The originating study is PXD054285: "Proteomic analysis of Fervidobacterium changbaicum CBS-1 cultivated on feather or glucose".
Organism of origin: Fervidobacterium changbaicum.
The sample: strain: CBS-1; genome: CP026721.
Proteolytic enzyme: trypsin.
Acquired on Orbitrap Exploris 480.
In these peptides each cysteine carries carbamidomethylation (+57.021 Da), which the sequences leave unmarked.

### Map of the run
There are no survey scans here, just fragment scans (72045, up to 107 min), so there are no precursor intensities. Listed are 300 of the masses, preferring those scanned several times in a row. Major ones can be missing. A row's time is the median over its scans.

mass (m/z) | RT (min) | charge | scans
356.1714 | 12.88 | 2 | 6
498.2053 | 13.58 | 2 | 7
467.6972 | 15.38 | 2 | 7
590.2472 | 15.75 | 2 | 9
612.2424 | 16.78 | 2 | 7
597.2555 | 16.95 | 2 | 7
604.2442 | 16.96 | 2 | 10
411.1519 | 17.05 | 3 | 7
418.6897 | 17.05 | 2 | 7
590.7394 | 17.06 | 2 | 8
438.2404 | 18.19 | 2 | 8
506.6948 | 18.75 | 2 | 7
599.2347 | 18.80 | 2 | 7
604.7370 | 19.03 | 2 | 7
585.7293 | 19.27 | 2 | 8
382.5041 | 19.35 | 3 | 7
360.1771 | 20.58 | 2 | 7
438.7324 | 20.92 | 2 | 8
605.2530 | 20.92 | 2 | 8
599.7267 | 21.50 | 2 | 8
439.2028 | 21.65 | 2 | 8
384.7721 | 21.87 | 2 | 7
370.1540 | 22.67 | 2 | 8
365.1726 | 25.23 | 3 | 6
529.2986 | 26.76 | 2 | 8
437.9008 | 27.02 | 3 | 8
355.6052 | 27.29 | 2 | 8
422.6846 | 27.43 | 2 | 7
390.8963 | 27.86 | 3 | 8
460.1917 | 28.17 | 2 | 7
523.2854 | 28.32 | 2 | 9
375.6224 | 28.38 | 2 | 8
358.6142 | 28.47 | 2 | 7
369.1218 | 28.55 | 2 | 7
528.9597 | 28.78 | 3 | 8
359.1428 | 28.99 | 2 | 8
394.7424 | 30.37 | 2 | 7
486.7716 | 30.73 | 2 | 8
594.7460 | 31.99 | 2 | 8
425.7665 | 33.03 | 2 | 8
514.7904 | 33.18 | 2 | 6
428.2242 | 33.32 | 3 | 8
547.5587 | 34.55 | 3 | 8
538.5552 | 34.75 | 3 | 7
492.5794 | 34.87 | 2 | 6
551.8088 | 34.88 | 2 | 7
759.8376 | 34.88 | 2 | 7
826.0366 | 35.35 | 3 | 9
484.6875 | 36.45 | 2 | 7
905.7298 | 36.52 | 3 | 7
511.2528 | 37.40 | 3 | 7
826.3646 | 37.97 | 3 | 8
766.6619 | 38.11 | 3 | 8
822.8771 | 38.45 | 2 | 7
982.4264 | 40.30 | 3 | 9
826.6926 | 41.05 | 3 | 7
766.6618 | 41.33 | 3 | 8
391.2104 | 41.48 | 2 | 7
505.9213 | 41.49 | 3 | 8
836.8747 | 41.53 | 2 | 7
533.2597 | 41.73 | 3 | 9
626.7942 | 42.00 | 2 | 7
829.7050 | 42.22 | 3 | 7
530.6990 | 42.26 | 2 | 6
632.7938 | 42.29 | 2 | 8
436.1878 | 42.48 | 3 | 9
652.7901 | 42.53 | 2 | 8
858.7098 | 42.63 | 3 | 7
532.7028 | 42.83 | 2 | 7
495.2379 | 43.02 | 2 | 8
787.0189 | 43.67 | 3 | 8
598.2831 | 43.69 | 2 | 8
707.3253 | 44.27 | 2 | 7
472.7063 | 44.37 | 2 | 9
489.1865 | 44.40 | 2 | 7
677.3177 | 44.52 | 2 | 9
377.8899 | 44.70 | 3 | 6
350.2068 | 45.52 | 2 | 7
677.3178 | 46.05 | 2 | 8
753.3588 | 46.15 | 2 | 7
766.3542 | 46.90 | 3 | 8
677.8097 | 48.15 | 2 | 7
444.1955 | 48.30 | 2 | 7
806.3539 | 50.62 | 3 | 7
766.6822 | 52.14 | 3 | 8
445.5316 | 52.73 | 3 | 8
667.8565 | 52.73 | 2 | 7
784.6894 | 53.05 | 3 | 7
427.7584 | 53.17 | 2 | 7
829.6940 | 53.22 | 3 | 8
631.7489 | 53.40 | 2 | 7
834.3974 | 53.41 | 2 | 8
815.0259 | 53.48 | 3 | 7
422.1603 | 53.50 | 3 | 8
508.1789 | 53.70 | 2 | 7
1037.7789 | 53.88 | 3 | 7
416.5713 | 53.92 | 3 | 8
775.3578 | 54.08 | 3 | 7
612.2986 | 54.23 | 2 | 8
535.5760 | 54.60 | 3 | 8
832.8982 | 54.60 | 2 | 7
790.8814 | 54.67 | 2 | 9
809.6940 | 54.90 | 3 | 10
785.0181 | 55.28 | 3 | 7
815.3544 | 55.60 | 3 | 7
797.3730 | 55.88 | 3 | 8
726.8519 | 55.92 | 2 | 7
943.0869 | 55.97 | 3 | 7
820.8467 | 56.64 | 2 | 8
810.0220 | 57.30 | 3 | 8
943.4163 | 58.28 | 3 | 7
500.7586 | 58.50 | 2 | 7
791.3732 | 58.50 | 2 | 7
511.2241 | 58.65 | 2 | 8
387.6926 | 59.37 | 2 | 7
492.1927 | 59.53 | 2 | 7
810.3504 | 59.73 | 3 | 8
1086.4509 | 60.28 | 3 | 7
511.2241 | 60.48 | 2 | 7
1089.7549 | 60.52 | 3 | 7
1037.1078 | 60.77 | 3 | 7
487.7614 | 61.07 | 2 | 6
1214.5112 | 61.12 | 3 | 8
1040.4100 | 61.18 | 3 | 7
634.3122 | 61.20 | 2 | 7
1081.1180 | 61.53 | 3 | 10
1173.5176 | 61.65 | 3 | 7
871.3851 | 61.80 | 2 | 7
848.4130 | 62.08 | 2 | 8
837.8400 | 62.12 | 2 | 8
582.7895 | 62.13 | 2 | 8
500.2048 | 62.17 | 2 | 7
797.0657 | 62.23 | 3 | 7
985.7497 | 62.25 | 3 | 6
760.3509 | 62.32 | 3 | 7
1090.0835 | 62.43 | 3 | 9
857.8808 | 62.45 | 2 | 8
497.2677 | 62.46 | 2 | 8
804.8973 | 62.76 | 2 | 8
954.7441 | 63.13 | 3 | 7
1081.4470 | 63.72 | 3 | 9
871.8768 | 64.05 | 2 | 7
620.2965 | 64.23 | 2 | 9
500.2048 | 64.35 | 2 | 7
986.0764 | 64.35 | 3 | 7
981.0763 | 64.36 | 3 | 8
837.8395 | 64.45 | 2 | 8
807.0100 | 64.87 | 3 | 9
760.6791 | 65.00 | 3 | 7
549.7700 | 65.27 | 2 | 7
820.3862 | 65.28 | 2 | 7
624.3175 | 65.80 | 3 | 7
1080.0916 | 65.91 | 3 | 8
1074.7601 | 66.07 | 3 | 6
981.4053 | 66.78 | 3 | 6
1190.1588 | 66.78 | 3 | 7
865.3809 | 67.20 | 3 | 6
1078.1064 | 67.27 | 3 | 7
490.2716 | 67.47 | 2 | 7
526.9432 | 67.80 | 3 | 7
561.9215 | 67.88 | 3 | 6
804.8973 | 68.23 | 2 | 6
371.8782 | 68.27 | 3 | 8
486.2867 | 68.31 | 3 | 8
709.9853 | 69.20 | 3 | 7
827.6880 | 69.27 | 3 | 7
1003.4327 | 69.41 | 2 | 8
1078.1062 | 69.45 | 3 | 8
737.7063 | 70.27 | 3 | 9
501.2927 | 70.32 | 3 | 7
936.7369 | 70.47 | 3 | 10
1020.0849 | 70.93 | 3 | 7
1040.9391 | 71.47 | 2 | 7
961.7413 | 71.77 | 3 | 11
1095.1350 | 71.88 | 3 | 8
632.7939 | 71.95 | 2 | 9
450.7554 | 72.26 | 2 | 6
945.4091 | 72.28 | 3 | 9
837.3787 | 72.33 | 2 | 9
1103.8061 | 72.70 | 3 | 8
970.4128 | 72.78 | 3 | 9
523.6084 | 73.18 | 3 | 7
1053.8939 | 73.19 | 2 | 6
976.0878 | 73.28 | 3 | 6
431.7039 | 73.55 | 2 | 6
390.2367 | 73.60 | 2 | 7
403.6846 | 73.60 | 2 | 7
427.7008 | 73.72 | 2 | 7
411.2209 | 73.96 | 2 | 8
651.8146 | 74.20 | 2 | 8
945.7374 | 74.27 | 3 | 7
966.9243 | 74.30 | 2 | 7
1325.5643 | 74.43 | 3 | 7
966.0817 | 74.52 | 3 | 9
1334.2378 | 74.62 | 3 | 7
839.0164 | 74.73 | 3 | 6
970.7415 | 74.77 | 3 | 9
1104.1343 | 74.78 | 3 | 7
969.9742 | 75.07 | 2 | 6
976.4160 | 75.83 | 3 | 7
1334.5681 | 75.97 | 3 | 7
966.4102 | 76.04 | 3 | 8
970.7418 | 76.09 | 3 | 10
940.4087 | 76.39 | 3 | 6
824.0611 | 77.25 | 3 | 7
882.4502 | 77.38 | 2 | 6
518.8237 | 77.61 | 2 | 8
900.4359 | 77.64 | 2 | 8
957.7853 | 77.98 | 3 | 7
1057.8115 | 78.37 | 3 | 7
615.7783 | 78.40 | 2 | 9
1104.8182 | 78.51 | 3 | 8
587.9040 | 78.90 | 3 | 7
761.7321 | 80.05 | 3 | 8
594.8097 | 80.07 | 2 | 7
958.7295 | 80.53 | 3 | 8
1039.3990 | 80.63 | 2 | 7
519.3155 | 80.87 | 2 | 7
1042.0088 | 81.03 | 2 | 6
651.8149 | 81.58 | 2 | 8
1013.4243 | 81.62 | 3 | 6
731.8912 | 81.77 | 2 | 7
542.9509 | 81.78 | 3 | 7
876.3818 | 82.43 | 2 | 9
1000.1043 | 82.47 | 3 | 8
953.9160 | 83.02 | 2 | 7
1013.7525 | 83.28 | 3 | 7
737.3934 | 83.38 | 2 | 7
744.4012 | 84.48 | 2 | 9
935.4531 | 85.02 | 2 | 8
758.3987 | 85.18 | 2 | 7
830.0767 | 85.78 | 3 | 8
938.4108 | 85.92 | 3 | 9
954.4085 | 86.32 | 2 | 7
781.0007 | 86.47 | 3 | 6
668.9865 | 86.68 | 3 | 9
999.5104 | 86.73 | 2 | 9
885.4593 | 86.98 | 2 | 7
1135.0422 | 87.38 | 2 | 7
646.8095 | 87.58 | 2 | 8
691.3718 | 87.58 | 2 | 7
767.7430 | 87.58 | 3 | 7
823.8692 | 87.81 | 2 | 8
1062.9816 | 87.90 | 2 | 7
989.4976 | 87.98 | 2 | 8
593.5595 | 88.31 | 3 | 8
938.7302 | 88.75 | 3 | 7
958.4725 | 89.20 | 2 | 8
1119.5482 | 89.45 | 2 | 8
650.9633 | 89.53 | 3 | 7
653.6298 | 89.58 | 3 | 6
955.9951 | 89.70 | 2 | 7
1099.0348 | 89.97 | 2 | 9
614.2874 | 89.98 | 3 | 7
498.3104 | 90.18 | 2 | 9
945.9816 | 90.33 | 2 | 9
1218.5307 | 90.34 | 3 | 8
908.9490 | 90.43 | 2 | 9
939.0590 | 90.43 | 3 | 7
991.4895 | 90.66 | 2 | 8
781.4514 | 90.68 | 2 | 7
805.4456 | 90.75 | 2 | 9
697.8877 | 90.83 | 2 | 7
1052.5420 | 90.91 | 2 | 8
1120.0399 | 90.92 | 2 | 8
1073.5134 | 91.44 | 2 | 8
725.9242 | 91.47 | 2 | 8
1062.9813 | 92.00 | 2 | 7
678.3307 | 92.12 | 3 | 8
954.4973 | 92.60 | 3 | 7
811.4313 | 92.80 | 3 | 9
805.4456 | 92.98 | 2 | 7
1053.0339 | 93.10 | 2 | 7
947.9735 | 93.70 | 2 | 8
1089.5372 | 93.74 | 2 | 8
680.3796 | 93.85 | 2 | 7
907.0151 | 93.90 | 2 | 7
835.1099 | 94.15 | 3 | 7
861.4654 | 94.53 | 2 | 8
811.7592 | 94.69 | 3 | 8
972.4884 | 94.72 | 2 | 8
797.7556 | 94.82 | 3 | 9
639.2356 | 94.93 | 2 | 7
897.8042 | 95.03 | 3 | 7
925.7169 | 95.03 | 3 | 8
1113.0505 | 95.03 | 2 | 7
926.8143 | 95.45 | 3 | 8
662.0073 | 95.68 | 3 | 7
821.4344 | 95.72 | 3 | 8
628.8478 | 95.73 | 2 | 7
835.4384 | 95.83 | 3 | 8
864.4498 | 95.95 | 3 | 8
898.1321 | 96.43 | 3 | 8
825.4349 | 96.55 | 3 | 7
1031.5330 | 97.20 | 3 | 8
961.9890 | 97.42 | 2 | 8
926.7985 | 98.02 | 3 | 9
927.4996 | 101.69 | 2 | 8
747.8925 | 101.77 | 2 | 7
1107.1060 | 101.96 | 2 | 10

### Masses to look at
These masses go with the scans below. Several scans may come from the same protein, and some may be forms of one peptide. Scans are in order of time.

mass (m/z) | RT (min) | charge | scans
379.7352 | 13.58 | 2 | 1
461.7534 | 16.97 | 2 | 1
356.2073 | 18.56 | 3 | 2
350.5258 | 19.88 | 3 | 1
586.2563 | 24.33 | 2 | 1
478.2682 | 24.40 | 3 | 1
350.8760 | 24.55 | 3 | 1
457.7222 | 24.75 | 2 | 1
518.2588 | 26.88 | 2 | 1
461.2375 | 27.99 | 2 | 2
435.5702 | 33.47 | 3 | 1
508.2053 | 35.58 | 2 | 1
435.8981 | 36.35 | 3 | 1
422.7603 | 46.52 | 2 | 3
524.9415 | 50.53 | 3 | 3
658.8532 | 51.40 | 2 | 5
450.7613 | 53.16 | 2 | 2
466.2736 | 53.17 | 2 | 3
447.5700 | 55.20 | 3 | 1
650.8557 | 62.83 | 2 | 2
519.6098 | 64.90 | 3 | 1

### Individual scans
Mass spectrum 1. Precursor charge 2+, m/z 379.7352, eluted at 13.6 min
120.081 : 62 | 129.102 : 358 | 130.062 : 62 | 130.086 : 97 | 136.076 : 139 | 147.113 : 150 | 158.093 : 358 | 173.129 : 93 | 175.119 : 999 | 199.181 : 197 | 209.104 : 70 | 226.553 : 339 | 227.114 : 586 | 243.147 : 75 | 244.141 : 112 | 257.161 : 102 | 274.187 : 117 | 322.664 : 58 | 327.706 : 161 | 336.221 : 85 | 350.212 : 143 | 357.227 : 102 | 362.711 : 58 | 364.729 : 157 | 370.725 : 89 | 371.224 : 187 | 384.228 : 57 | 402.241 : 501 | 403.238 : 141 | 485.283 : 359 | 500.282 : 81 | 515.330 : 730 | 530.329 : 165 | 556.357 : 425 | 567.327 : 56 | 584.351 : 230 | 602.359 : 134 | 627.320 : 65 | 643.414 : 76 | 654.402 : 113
Peptide: not identified

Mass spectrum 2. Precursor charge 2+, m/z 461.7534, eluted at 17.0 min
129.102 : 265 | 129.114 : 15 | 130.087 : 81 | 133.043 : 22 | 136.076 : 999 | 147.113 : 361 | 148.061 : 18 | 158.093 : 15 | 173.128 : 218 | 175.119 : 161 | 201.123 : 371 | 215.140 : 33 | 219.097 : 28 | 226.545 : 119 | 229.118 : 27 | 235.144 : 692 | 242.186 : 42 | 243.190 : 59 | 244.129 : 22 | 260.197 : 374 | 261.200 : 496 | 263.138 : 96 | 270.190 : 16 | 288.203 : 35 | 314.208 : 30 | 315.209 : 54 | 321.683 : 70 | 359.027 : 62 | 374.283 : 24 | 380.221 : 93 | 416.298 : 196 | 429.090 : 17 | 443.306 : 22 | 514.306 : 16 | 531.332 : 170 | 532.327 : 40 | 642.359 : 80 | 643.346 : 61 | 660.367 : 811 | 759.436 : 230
Peptide: YVEDKIR (confidence 99%)
From: Pyruvate synthase (CBS1_03525, A0ABX5QQZ5)
Annotated peaks:
ion	m/z
y1	175.119
y2	288.203
y3	416.298
y5	660.367
y6	759.436
y6++	380.221
b2	263.138
y1-NH3	158.093
y5-H2O	642.359
y5-NH3	643.346
y5-H2O++	321.683
a2	235.144
VE-CO internal	201.123
VE internal	229.118
KI internal	242.186
DK internal	244.129
imm(R)	129.114
imm(Y)	136.076

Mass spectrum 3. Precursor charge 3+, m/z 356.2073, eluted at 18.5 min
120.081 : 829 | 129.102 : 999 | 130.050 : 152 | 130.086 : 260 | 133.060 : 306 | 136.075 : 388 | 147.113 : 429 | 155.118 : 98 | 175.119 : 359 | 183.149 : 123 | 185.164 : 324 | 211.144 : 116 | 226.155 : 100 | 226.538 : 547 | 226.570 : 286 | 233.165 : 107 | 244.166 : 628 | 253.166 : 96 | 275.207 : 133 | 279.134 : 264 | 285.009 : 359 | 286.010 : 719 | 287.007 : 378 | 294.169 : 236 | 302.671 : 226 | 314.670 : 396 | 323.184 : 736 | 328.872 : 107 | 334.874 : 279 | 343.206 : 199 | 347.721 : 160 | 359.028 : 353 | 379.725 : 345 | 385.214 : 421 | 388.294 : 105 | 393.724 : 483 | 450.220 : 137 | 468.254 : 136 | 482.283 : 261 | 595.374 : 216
Peptide: IRDM[Oxidation]FLKK (confidence 99%)
From: Pyruvate synthase (CBS1_03525, A0ABX5QQZ5)
Annotated peaks:
ion	m/z
y1	147.113
y2	275.207
y3	388.294
b3	385.214
y1-H2O	129.102
y1-NH3	130.086
y7-H2O++	468.254
b2-NH3	253.166
parent-CH4SO+++	334.874
imm(F)	120.081

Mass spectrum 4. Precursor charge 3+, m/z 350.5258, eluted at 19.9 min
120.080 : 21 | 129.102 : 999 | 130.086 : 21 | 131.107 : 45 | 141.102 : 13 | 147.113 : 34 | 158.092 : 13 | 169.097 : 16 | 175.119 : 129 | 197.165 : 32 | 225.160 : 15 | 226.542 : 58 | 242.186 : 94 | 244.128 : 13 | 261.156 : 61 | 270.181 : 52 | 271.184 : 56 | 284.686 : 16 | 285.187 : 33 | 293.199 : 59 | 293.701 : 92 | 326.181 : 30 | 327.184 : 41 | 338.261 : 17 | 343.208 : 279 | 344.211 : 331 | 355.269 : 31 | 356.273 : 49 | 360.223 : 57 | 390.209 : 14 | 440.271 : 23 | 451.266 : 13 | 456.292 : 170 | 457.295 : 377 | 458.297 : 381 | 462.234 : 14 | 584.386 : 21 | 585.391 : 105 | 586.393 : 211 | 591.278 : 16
Peptide: KFGEEVVNK (confidence 90%)
From: Pyruvate synthase (CBS1_03525, A0ABX5QQZ5)
Annotated peaks:
ion	m/z
y1	147.113
y2	261.156
y3	360.223
b4	462.234
b5	591.278
y1-H2O	129.102
y1-NH3	130.086
y2-NH3	244.128
b3-H2O++	158.092
imm(F)	120.080

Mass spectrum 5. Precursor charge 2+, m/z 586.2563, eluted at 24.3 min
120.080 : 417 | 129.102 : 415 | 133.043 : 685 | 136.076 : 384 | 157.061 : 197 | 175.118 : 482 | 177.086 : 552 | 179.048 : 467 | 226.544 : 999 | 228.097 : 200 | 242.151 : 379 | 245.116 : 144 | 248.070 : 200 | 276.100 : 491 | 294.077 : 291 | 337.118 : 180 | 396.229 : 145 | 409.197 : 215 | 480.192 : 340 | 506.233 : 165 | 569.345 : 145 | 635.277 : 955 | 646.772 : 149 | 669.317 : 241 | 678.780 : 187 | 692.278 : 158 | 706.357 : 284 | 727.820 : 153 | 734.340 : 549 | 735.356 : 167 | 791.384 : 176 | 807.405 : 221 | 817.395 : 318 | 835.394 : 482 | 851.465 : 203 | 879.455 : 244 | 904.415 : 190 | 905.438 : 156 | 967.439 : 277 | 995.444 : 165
Peptide: RGYEEVTCSA (confidence 99%)
From: Pyruvate synthase (CBS1_03525, A0ABX5QQZ5)
Annotated peaks:
ion	m/z
y2	177.086
y3	337.118
b4	506.233
b5	635.277
b6	734.340
b7	835.394
b7-H2O++	409.197
imm(C(cam))	133.043
imm(Y)	136.076

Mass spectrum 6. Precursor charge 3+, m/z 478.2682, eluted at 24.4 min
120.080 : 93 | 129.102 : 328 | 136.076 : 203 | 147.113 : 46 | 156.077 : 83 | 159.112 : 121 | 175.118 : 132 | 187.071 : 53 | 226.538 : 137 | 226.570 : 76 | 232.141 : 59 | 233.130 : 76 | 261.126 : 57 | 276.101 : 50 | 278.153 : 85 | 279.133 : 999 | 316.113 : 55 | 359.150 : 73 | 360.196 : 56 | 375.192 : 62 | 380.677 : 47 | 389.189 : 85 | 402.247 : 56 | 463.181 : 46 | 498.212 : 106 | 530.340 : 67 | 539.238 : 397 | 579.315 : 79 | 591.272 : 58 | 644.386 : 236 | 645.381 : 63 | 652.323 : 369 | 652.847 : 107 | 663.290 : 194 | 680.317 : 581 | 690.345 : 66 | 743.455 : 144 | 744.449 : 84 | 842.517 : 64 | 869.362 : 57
Against scan 4, this peptide measures about 383.23 Da heavier. Recurring here: scan 4's b5. Moved by the same mass: that scan's y1 to 530.340 (y4 here), y2 to 644.386 (y5 here), y3 to 743.455 (y6 here).
Peptide: KFGEEVVNKNIR (confidence 99%)
From: Pyruvate synthase (CBS1_03525, A0ABX5QQZ5)
Annotated peaks:
ion	m/z
y1	175.118
y3	402.247
y4	530.340
y5	644.386
y6	743.455
y7	842.517
y10++	579.315
y11++	652.847
b5	591.272
b6	690.345
imm(F)	120.080

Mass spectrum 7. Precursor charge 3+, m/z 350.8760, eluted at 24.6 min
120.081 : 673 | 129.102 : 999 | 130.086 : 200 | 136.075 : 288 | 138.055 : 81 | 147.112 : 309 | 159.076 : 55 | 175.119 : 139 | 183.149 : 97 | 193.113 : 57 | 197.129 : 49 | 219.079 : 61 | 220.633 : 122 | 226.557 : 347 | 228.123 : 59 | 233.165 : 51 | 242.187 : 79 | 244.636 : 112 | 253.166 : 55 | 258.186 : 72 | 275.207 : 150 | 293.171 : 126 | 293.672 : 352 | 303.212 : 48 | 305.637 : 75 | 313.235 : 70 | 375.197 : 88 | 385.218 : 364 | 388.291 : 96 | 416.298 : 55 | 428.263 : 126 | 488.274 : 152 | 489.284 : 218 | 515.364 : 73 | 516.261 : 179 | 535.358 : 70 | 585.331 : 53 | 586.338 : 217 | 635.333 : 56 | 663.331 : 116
Relative to scan 3, this peptide measures about 15.99 Da lighter. The peaks in common include scan 3's b3, y1, y2 and y3.
Peptide: IRDMFLKK (confidence 99%)
From: Pyruvate synthase (CBS1_03525, A0ABX5QQZ5)
Annotated peaks:
ion	m/z
y1	147.112
y2	275.207
y3	388.291
y4	535.358
b3	385.218
b3++	193.113
b4	516.261
b5	663.331
y1-H2O	129.102
y1-NH3	130.086
b2-NH3	253.166
a5	635.333
imm(F)	120.081

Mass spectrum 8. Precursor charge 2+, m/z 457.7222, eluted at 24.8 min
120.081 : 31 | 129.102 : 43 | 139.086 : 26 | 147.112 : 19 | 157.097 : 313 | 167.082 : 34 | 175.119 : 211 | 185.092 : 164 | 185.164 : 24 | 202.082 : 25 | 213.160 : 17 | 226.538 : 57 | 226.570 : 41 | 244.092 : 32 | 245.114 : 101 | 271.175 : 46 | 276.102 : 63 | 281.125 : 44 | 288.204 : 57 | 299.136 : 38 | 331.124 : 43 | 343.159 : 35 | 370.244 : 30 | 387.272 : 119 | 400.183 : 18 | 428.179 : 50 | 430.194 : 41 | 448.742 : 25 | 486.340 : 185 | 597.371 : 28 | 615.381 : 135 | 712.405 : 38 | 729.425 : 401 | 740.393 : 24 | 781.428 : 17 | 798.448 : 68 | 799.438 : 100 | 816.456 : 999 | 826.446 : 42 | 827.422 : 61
Peptide: unknown
Seems to contain ions of: PSNEVVIR (2+, m/z 457.26): y1 175.119, b2 185.092, y2 288.204, b3 299.136, y3 387.272, b4 428.179, y4 486.340, y5 615.381, y6 729.425, y7 816.456

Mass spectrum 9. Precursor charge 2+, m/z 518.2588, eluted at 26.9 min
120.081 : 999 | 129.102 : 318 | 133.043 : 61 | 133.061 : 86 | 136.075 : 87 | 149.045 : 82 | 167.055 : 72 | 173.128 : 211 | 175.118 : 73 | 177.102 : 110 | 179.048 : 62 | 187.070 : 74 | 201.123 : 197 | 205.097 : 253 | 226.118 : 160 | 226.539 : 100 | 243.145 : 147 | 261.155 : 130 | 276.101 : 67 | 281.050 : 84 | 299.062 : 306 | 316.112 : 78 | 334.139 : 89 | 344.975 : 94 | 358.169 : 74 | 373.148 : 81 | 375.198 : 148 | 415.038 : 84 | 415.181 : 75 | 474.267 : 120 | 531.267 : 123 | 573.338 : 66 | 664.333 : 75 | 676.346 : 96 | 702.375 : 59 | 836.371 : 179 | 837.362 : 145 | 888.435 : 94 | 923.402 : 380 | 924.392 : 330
Peptide: FGEEVVNKN (confidence 99%)
From: Pyruvate synthase (CBS1_03525, A0ABX5QQZ5)
Annotated peaks:
ion	m/z
y1	133.061
y2	261.155
y3	375.198
y4	474.267
y5	573.338
y6	702.375
y8	888.435
b2	205.097
b3	334.139
y2-H2O	243.145
y3-NH3	358.169
a2	177.102
GEE internal	316.112
GEEV internal	415.181
imm(F)	120.081

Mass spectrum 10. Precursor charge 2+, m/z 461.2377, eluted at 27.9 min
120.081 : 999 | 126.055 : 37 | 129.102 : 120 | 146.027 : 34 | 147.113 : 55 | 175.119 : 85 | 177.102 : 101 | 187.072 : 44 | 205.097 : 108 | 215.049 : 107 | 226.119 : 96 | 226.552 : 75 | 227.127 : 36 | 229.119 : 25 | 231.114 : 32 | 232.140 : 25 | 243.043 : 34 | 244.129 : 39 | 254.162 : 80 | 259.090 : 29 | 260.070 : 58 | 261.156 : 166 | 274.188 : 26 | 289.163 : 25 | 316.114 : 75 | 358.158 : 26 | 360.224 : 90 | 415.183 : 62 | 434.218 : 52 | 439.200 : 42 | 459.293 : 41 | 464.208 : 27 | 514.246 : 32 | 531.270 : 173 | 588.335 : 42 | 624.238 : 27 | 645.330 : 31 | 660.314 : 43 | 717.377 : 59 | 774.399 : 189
Compared with scan 9, this peptide measures about 114.04 Da lighter. Shared peaks include scan 9's b2. Moved by the same mass: that scan's y2 to 147.113 (y1 here), y3 to 261.156 (y2 here), y4 to 360.224 (y3 here), y5 to 459.293 (y4 here), y6 to 588.335 (y5 here).
Peptide: FGEEVVNK (confidence 99%)
From: Pyruvate synthase (CBS1_03525, A0ABX5QQZ5)
Annotated peaks:
ion	m/z
y1	147.113
y2	261.156
y3	360.224
y4	459.293
y5	588.335
y6	717.377
y7	774.399
b2	205.097
y1-H2O	129.102
y2-NH3	244.129
a2	177.102
GE internal	187.072
EV internal	229.119
EE internal	259.090
GEE internal	316.114
EEV internal	358.158
GEEV internal	415.183
imm(F)	120.081

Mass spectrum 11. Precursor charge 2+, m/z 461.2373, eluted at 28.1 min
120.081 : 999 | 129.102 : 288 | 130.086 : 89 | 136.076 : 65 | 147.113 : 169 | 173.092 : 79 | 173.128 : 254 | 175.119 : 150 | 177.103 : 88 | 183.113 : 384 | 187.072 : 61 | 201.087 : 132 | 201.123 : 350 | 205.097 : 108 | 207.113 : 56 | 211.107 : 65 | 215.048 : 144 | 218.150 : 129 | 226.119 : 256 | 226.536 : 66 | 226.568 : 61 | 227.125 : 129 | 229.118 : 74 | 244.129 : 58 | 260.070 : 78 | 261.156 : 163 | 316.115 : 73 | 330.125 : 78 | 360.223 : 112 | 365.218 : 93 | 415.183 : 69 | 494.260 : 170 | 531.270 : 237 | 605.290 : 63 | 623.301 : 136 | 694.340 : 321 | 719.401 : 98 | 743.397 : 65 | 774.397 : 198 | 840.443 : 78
Same precursor as scan 10 and at about the same time. Recurring here: scan 10's b2, y1, y2, y3 and y7.
Peptide: FGEEVVNK (confidence 95%)
From: Pyruvate synthase (CBS1_03525, A0ABX5QQZ5)
Annotated peaks:
ion	m/z
y1	147.113
y2	261.156
y3	360.223
y7	774.397
b2	205.097
y1-H2O	129.102
y1-NH3	130.086
y2-NH3	244.129
a2	177.103
GEE internal	316.115
GEEV internal	415.183
imm(F)	120.081
Probable second peptide in the scan: QVAEEFAK (2+, m/z 461.24): y2 218.150, y3 365.218, y4 494.260, y5 623.301, y6 694.340

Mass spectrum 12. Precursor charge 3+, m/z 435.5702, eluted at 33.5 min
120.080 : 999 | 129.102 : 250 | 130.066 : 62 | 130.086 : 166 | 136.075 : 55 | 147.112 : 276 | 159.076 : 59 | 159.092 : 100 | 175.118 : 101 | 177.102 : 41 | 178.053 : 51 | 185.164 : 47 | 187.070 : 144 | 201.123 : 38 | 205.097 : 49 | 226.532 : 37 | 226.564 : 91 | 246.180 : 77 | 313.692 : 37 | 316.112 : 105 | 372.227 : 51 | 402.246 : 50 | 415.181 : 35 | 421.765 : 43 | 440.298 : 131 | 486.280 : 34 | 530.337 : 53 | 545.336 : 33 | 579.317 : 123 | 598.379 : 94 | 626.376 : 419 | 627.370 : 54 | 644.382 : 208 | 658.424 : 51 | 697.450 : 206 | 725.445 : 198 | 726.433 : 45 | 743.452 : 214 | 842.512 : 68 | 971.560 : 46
Against scan 6, the neutral mass is about 128.09 Da lighter. Recurring here: scan 6's y1, y3, y4, y5, y6, y7 and y10++.
Peptide: FGEEVVNKNIR (confidence 99%)
From: Pyruvate synthase (CBS1_03525, A0ABX5QQZ5)
Annotated peaks:
ion	m/z
y1	175.118
y3	402.246
y4	530.337
y5	644.382
y6	743.452
y6++	372.227
y7	842.512
y7++	421.765
y8	971.560
y8++	486.280
y10++	579.317
b2	205.097
y6-NH3	726.433
a2	177.102
GE-CO internal	159.076
GE internal	187.070
GEE internal	316.112
GEEV internal	415.181
imm(F)	120.080

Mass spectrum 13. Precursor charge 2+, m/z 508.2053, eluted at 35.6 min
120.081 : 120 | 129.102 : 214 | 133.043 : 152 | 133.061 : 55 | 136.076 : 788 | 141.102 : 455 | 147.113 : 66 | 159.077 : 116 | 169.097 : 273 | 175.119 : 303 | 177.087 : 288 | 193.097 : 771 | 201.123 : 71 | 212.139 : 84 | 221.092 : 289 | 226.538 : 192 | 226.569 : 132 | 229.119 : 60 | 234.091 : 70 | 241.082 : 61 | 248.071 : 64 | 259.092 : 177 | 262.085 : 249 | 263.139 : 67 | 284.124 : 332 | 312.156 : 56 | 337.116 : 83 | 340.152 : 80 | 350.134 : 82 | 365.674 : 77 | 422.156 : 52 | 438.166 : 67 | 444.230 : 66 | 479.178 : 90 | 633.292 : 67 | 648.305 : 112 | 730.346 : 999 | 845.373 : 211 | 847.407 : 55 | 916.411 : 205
Relative to scan 5, the neutral mass is about 156.10 Da lighter. The peaks in common include scan 5's y2 and y3. Moved by the same mass: that scan's b4 to 350.134 (b3 here), b5 to 479.178 (b4 here).
Peptide: GYEEVTCSA (confidence 99%)
From: Pyruvate synthase (CBS1_03525, A0ABX5QQZ5)
Annotated peaks:
ion	m/z
y2	177.087
y3	337.116
y4	438.166
b2	221.092
b3	350.134
b4	479.178
y2-H2O	159.077
a2	193.097
YEE internal	422.156
imm(C(cam))	133.043
imm(Y)	136.076

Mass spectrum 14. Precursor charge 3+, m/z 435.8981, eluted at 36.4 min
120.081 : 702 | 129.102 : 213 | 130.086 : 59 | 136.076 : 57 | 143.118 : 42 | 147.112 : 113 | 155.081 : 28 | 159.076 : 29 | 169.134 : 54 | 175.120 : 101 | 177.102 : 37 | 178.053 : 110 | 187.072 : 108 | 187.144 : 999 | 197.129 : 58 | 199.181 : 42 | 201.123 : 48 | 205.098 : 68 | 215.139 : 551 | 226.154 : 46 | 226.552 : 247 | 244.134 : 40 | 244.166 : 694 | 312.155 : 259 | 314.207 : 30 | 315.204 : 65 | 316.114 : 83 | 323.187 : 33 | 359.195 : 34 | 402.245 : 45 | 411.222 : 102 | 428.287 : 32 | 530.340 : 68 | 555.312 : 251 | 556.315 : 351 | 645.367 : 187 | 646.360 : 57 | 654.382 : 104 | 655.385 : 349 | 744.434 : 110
Relative to scan 12, this peptide measures about 0.98 Da heavier. Recurring here: scan 12's b2, y1, y3 and y4. Shifted by that mass: scan 12's y5 to 645.367, y6 to 744.434.
Peptide: FGEEVVN[Deamidated]KNIR (confidence 90%)
From: Pyruvate synthase (CBS1_03525, A0ABX5QQZ5)
Annotated peaks:
ion	m/z
y1	175.120
y3	402.245
y4	530.340
y5	645.367
y5++	323.187
y6	744.434
b2	205.098
a2	177.102
GEE internal	316.114
imm(F)	120.081

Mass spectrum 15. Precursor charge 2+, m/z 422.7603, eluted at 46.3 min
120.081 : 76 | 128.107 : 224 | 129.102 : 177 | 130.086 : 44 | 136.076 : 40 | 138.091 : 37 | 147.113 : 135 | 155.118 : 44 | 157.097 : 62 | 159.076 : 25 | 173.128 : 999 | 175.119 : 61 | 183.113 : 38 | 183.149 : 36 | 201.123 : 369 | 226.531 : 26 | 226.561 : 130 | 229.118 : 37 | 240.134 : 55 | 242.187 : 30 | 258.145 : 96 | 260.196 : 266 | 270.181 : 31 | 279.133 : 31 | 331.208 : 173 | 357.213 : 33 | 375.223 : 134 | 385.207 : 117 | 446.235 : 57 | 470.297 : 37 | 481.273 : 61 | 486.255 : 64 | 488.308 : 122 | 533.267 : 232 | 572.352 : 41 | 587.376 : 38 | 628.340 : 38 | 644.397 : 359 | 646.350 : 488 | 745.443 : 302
Peptide: VTGVIDLK (confidence 99%)
From: Pyruvate synthase (CBS1_03525, A0ABX5QQZ5)
Annotated peaks:
ion	m/z
y1	147.113
y2	260.196
y3	375.223
y4	488.308
y5	587.376
y6	644.397
y7	745.443
b2	201.123
b3	258.145
b4	357.213
b5	470.297
y1-H2O	129.102
y1-NH3	130.086
y2-H2O	242.187
b2-H2O	183.113
b3-H2O	240.134
a2	173.128
GV internal	157.097
TG internal	159.076
ID internal	229.118
GVI internal	270.181
GVID internal	385.207

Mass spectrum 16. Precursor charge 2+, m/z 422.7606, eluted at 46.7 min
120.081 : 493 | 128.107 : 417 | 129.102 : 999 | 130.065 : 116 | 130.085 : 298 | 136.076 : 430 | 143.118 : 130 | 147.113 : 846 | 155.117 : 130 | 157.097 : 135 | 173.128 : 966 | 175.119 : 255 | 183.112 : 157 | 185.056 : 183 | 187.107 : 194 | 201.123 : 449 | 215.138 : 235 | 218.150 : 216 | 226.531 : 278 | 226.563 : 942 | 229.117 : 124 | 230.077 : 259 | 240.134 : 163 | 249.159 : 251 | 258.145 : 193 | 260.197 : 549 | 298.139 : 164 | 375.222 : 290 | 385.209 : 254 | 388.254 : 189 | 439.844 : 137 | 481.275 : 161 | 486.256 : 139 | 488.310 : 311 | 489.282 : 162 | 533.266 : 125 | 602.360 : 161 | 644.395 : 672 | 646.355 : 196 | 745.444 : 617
Same precursor as scan 15 and at about the same time. The peaks in common include that scan's b2, b3, y1, y2, y3, y4, y6 and y7.
Peptide: VTGVIDLK (confidence 99%)
From: Pyruvate synthase (CBS1_03525, A0ABX5QQZ5)
Annotated peaks:
ion	m/z
y1	147.113
y2	260.197
y3	375.222
y4	488.310
y6	644.395
y7	745.444
b2	201.123
b3	258.145
y1-H2O	129.102
y1-NH3	130.085
b2-H2O	183.112
b3-H2O	240.134
a2	173.128
GV internal	157.097
ID internal	229.117
GVID internal	385.209

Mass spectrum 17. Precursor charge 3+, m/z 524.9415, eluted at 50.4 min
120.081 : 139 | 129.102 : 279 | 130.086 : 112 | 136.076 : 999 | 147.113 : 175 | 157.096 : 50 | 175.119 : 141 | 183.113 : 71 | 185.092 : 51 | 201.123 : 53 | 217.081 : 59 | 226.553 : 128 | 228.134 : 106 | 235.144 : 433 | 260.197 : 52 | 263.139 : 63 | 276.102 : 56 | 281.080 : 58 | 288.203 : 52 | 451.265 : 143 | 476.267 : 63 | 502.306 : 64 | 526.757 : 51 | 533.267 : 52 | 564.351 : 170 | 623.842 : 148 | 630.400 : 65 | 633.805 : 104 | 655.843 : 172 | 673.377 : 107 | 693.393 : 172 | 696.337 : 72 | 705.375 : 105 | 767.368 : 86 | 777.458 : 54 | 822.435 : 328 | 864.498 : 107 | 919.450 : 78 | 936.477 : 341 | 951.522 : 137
Peptide: YVEDKIRDM[Oxidation]FLK (confidence 90%)
From: Pyruvate synthase (CBS1_03525, A0ABX5QQZ5)
Annotated peaks:
ion	m/z
y1	147.113
y2	260.197
y10++	655.843
y11++	705.375
b2	263.139
y1-H2O	129.102
y1-NH3	130.086
y10-CH4SO++	623.842
y11-CH4SO++	673.377
a2	235.144
imm(F)	120.081
imm(Y)	136.076

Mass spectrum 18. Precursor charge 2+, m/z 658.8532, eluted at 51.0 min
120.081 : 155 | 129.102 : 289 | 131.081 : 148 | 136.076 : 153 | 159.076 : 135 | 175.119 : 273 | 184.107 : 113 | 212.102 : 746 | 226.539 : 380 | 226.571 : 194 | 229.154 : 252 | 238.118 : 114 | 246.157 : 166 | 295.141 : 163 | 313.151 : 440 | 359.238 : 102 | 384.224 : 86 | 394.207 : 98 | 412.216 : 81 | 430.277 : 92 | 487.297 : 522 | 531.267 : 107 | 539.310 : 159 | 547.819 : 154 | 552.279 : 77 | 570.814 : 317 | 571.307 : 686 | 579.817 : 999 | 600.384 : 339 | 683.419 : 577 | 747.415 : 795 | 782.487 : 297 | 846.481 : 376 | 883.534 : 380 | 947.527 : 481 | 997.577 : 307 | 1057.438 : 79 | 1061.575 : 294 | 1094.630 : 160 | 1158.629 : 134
Peptide: GTPNTVM[Oxidation]LGAIAR (confidence 99%)
From: Pyruvate synthase (CBS1_03525, A0ABX5QQZ5)
Annotated peaks:
ion	m/z
y1	175.119
y2	246.157
y3	359.238
y4	430.277
y5	487.297
y6	600.384
y7	747.415
y8	846.481
y9	947.527
y10	1061.575
y11	1158.629
y11++	579.817
b2	159.076
y7-CH4SO	683.419
y8-CH4SO	782.487
y9-CH4SO	883.534
y10-CH4SO	997.577
y11-CH4SO	1094.630
y11-CH4SO++	547.819
y11-H2O++	570.814
y11-NH3++	571.307
b3-H2O	238.118
b6-H2O	552.279
a2	131.081
PN-CO internal	184.107
PN internal	212.102
TPN-H2O internal	295.141
TPN internal	313.151
PNTV internal	412.216

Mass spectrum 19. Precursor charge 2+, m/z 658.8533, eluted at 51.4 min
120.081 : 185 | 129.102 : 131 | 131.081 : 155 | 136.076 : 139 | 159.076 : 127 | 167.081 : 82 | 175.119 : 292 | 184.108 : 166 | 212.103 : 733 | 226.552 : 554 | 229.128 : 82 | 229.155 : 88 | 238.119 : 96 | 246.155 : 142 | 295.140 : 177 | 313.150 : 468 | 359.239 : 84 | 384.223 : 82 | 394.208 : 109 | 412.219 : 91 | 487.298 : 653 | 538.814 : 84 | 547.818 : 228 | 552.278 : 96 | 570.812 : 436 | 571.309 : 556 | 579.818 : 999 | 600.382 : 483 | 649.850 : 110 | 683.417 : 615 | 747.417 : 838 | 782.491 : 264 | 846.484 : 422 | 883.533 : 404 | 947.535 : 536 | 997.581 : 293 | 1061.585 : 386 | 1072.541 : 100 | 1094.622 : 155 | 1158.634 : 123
The same precursor as scan 18 and at about the same time. Shared peaks include that scan's y5, y6, y7, y8, y9, y10, y11 and y11++.
Peptide: GTPNTVM[Oxidation]LGAIAR (confidence 99%)
From: Pyruvate synthase (CBS1_03525, A0ABX5QQZ5)
Annotated peaks:
ion	m/z
y1	175.119
y2	246.155
y3	359.239
y5	487.298
y6	600.382
y7	747.417
y8	846.484
y9	947.535
y10	1061.585
y11	1158.634
y11++	579.818
b2	159.076
y2-NH3	229.128
y7-CH4SO	683.417
y8-CH4SO	782.491
y9-CH4SO	883.533
y10-CH4SO	997.581
y11-CH4SO++	547.818
y11-H2O++	570.812
y11-NH3++	571.309
b3-H2O	238.119
b6-H2O	552.278
a2	131.081
parent-H2O++	649.850
PN-CO internal	184.108
PN internal	212.103
TPN-H2O internal	295.140
TPN internal	313.150
PNTV internal	412.219

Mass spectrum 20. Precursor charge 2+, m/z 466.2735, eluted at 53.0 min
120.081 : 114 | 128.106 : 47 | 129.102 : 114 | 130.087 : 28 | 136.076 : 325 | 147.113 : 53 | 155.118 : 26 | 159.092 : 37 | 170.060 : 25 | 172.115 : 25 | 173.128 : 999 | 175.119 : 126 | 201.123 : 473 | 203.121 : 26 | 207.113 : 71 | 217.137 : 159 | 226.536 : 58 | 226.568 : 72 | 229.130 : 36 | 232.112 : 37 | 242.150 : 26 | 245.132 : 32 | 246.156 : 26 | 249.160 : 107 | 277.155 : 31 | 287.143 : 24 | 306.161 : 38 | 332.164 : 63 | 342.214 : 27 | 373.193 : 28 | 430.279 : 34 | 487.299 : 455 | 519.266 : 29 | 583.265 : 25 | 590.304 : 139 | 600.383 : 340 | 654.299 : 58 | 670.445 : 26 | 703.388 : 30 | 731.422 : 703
Compared with scan 18, this peptide measures about 385.16 Da lighter. The peaks in common include scan 18's y1, y2, y4, y5 and y6.
Peptide: TVMLGAIAR (confidence 99%)
From: Pyruvate synthase (CBS1_03525, A0ABX5QQZ5)
Annotated peaks:
ion	m/z
y1	175.119
y2	246.156
y4	430.279
y5	487.299
y6	600.383
y7	731.422
b2	201.123
b3	332.164
y2-NH3	229.130
y3-NH3	342.214
a2	173.128
ML-CO internal	217.137
LGA internal	242.150
ML internal	245.132
MLGA internal	373.193

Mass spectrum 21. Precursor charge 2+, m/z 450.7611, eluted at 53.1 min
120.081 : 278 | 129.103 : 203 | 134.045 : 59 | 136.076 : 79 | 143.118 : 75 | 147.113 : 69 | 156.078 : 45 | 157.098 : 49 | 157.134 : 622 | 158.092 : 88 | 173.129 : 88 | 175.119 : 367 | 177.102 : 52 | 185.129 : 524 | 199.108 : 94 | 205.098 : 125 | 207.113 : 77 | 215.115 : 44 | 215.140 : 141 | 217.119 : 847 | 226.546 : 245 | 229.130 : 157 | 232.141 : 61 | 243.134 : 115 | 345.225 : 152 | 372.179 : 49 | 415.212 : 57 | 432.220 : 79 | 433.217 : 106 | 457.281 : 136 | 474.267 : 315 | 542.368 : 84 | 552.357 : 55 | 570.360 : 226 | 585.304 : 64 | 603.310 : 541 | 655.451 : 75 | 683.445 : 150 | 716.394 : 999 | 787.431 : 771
Peptide: IALEELGR (confidence 99%)
From: Pyruvate synthase (CBS1_03525, A0ABX5QQZ5)
Annotated peaks:
ion	m/z
y1	175.119
y2	232.141
y3	345.225
y4	474.267
y5	603.310
y6	716.394
y7	787.431
b2	185.129
y1-NH3	158.092
y2-NH3	215.115
y5-H2O	585.304
a2	157.134
LE-CO internal	215.140
LE internal	243.134
LEE internal	372.179

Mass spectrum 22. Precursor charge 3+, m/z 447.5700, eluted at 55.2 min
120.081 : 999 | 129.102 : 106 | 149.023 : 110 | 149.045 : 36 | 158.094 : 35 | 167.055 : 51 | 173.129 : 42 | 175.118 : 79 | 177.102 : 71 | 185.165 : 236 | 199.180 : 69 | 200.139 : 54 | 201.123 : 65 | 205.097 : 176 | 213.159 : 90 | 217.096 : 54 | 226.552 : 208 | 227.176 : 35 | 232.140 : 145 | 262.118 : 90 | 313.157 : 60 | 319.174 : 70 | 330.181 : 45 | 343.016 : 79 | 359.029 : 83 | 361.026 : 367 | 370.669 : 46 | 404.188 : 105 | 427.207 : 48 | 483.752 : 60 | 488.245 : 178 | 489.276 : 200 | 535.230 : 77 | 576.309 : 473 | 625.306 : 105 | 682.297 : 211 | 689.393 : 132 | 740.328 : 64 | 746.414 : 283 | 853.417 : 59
Peptide: FNILLDHPSER (confidence 99%)
From: Undecaprenyl/decaprenyl-phosphate alpha-N-acetylglucosaminyl 1-phosphate transferase (CBS1_00195, A0AAE5XA13)
Annotated peaks:
ion	m/z
y1	175.118
y4	488.245
y5	625.306
y5++	313.157
y6	740.328
y6++	370.669
y7	853.417
y7++	427.207
y8++	483.752
b2	262.118
y1-NH3	158.094
imm(F)	120.081

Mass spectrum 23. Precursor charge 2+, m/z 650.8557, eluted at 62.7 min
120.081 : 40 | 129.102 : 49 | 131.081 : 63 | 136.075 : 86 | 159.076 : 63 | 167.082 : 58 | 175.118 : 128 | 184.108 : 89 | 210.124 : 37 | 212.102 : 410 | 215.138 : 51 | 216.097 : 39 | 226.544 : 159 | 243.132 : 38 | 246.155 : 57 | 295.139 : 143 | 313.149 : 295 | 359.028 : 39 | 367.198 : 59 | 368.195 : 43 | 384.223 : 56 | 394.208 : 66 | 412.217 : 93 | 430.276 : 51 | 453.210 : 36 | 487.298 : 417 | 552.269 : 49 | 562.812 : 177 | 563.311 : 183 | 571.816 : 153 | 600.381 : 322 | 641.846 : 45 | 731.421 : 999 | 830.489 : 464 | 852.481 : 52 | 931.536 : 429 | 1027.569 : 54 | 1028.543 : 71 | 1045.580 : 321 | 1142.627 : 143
Compared with scan 18, the neutral mass is about 16.00 Da lighter. The peaks in common include that scan's b2, y1, y2, y4, y5 and y6. Shifted by that mass: that scan's y7 to 731.421, y8 to 830.489, y9 to 931.536, y10 to 1045.580, y11 to 1142.627.
Peptide: GTPNTVMLGAIAR (confidence 99%)
From: Pyruvate synthase (CBS1_03525, A0ABX5QQZ5)
Annotated peaks:
ion	m/z
y1	175.118
y2	246.155
y4	430.276
y5	487.298
y6	600.381
y7	731.421
y8	830.489
y9	931.536
y10	1045.580
y11	1142.627
y11++	571.816
b2	159.076
y10-H2O	1027.569
y10-NH3	1028.543
y11-H2O++	562.812
y11-NH3++	563.311
b5-H2O	453.210
a2	131.081
parent-H2O++	641.846
PN-CO internal	184.108
PN internal	212.102
NT internal	216.097
TPN-H2O internal	295.139
TPN internal	313.149
PNTV internal	412.217

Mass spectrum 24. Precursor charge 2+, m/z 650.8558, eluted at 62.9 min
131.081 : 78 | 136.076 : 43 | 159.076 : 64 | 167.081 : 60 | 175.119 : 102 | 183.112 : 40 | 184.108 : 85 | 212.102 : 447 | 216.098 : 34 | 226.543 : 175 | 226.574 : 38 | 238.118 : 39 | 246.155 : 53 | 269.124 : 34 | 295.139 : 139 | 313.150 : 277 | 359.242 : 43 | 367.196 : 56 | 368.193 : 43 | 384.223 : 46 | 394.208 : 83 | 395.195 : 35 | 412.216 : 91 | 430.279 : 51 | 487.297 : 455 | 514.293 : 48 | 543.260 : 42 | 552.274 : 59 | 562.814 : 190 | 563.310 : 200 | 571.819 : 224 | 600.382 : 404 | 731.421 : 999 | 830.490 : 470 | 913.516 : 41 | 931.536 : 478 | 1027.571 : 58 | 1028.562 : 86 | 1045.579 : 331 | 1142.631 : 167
The same precursor as scan 23 and at about the same time. Shared peaks include that scan's y5, y6, y7, y8, y9, y10, y11 and y11++.
Peptide: GTPNTVMLGAIAR (confidence 99%)
From: Pyruvate synthase (CBS1_03525, A0ABX5QQZ5)
Annotated peaks:
ion	m/z
y1	175.119
y2	246.155
y3	359.242
y4	430.279
y5	487.297
y6	600.382
y7	731.421
y8	830.490
y9	931.536
y10	1045.579
y11	1142.631
y11++	571.819
b2	159.076
y10-H2O	1027.571
y10-NH3	1028.562
y10-H2O++	514.293
y11-H2O++	562.814
y11-NH3++	563.310
b3-H2O	238.118
b6-H2O	552.274
a2	131.081
PN-CO internal	184.108
PN internal	212.102
NT internal	216.098
TPN-H2O internal	295.139
TPN internal	313.150
PNTV internal	412.216
PNTVM internal	543.260

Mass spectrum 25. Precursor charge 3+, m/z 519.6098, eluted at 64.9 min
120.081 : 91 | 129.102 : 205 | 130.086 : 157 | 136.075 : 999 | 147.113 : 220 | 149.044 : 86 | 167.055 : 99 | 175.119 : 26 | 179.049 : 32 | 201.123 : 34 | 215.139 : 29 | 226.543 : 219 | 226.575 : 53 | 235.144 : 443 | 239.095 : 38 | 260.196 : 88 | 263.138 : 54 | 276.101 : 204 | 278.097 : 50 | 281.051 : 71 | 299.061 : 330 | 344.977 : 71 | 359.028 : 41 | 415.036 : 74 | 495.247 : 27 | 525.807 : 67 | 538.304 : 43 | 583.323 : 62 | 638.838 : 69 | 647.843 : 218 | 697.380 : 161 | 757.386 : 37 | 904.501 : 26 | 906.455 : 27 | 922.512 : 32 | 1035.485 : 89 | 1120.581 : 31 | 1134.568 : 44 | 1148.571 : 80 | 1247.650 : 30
Compared with scan 17, the neutral mass is about 16.00 Da lighter. Shared peaks include that scan's b2, y1 and y2. Moved by the same mass, divided by the ion's charge: that scan's y10++ to 647.843, y11++ to 697.380.
Peptide: YVEDKIRDMFLK (confidence 99%)
From: Pyruvate synthase (CBS1_03525, A0ABX5QQZ5)
Annotated peaks:
ion	m/z
y1	147.113
y2	260.196
y4	538.304
y7	922.512
y8++	525.807
y9++	583.323
y10++	647.843
y11++	697.380
b2	263.138
y1-H2O	129.102
y1-NH3	130.086
y10-H2O++	638.838
a2	235.144
imm(F)	120.081
imm(Y)	136.075

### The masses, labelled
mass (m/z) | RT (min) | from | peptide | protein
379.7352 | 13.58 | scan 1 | unlabelled | -
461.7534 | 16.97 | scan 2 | YVEDKIR | Pyruvate synthase (A0ABX5QQZ5)
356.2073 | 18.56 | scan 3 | IRDM[Oxidation]FLKK | Pyruvate synthase (A0ABX5QQZ5)
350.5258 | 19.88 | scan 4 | KFGEEVVNK | Pyruvate synthase (A0ABX5QQZ5)
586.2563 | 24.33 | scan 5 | RGYEEVTCSA | Pyruvate synthase (A0ABX5QQZ5)
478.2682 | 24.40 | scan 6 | KFGEEVVNKNIR | Pyruvate synthase (A0ABX5QQZ5)
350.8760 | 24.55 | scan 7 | IRDMFLKK | Pyruvate synthase (A0ABX5QQZ5)
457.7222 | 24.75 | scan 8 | unlabelled | -
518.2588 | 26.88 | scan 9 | FGEEVVNKN | Pyruvate synthase (A0ABX5QQZ5)
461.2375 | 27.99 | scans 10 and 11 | FGEEVVNK | Pyruvate synthase (A0ABX5QQZ5)
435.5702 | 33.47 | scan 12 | FGEEVVNKNIR | Pyruvate synthase (A0ABX5QQZ5)
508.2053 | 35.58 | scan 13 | GYEEVTCSA | Pyruvate synthase (A0ABX5QQZ5)
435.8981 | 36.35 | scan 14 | FGEEVVN[Deamidated]KNIR | Pyruvate synthase (A0ABX5QQZ5)
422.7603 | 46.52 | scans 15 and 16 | VTGVIDLK | Pyruvate synthase (A0ABX5QQZ5)
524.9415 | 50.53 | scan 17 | YVEDKIRDM[Oxidation]FLK | Pyruvate synthase (A0ABX5QQZ5)
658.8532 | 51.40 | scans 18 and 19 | GTPNTVM[Oxidation]LGAIAR | Pyruvate synthase (A0ABX5QQZ5)
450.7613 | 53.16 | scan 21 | IALEELGR | Pyruvate synthase (A0ABX5QQZ5)
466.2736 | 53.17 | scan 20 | TVMLGAIAR | Pyruvate synthase (A0ABX5QQZ5)
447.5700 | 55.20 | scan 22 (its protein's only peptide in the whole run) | FNILLDHPSER | Undecaprenyl/decaprenyl-phosphate alpha-N-acetylglucosaminyl 1-phosphate transferase (A0AAE5XA13) (rests on one peptide)
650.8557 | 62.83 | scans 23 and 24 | GTPNTVMLGAIAR | Pyruvate synthase (A0ABX5QQZ5)
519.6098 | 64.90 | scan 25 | YVEDKIRDMFLK | Pyruvate synthase (A0ABX5QQZ5)

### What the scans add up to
- Scans 2, 3, 4, 5, 6, 7, 9, 10, 11, 12, 13, 14, 15, 16, 17, 18, 19, 20, 21, 23, 24 and 25: 14 peptides of Pyruvate synthase (CBS1_03525, A0ABX5QQZ5). These scans cover residues 126-178 and 182-191 of its 191 residues.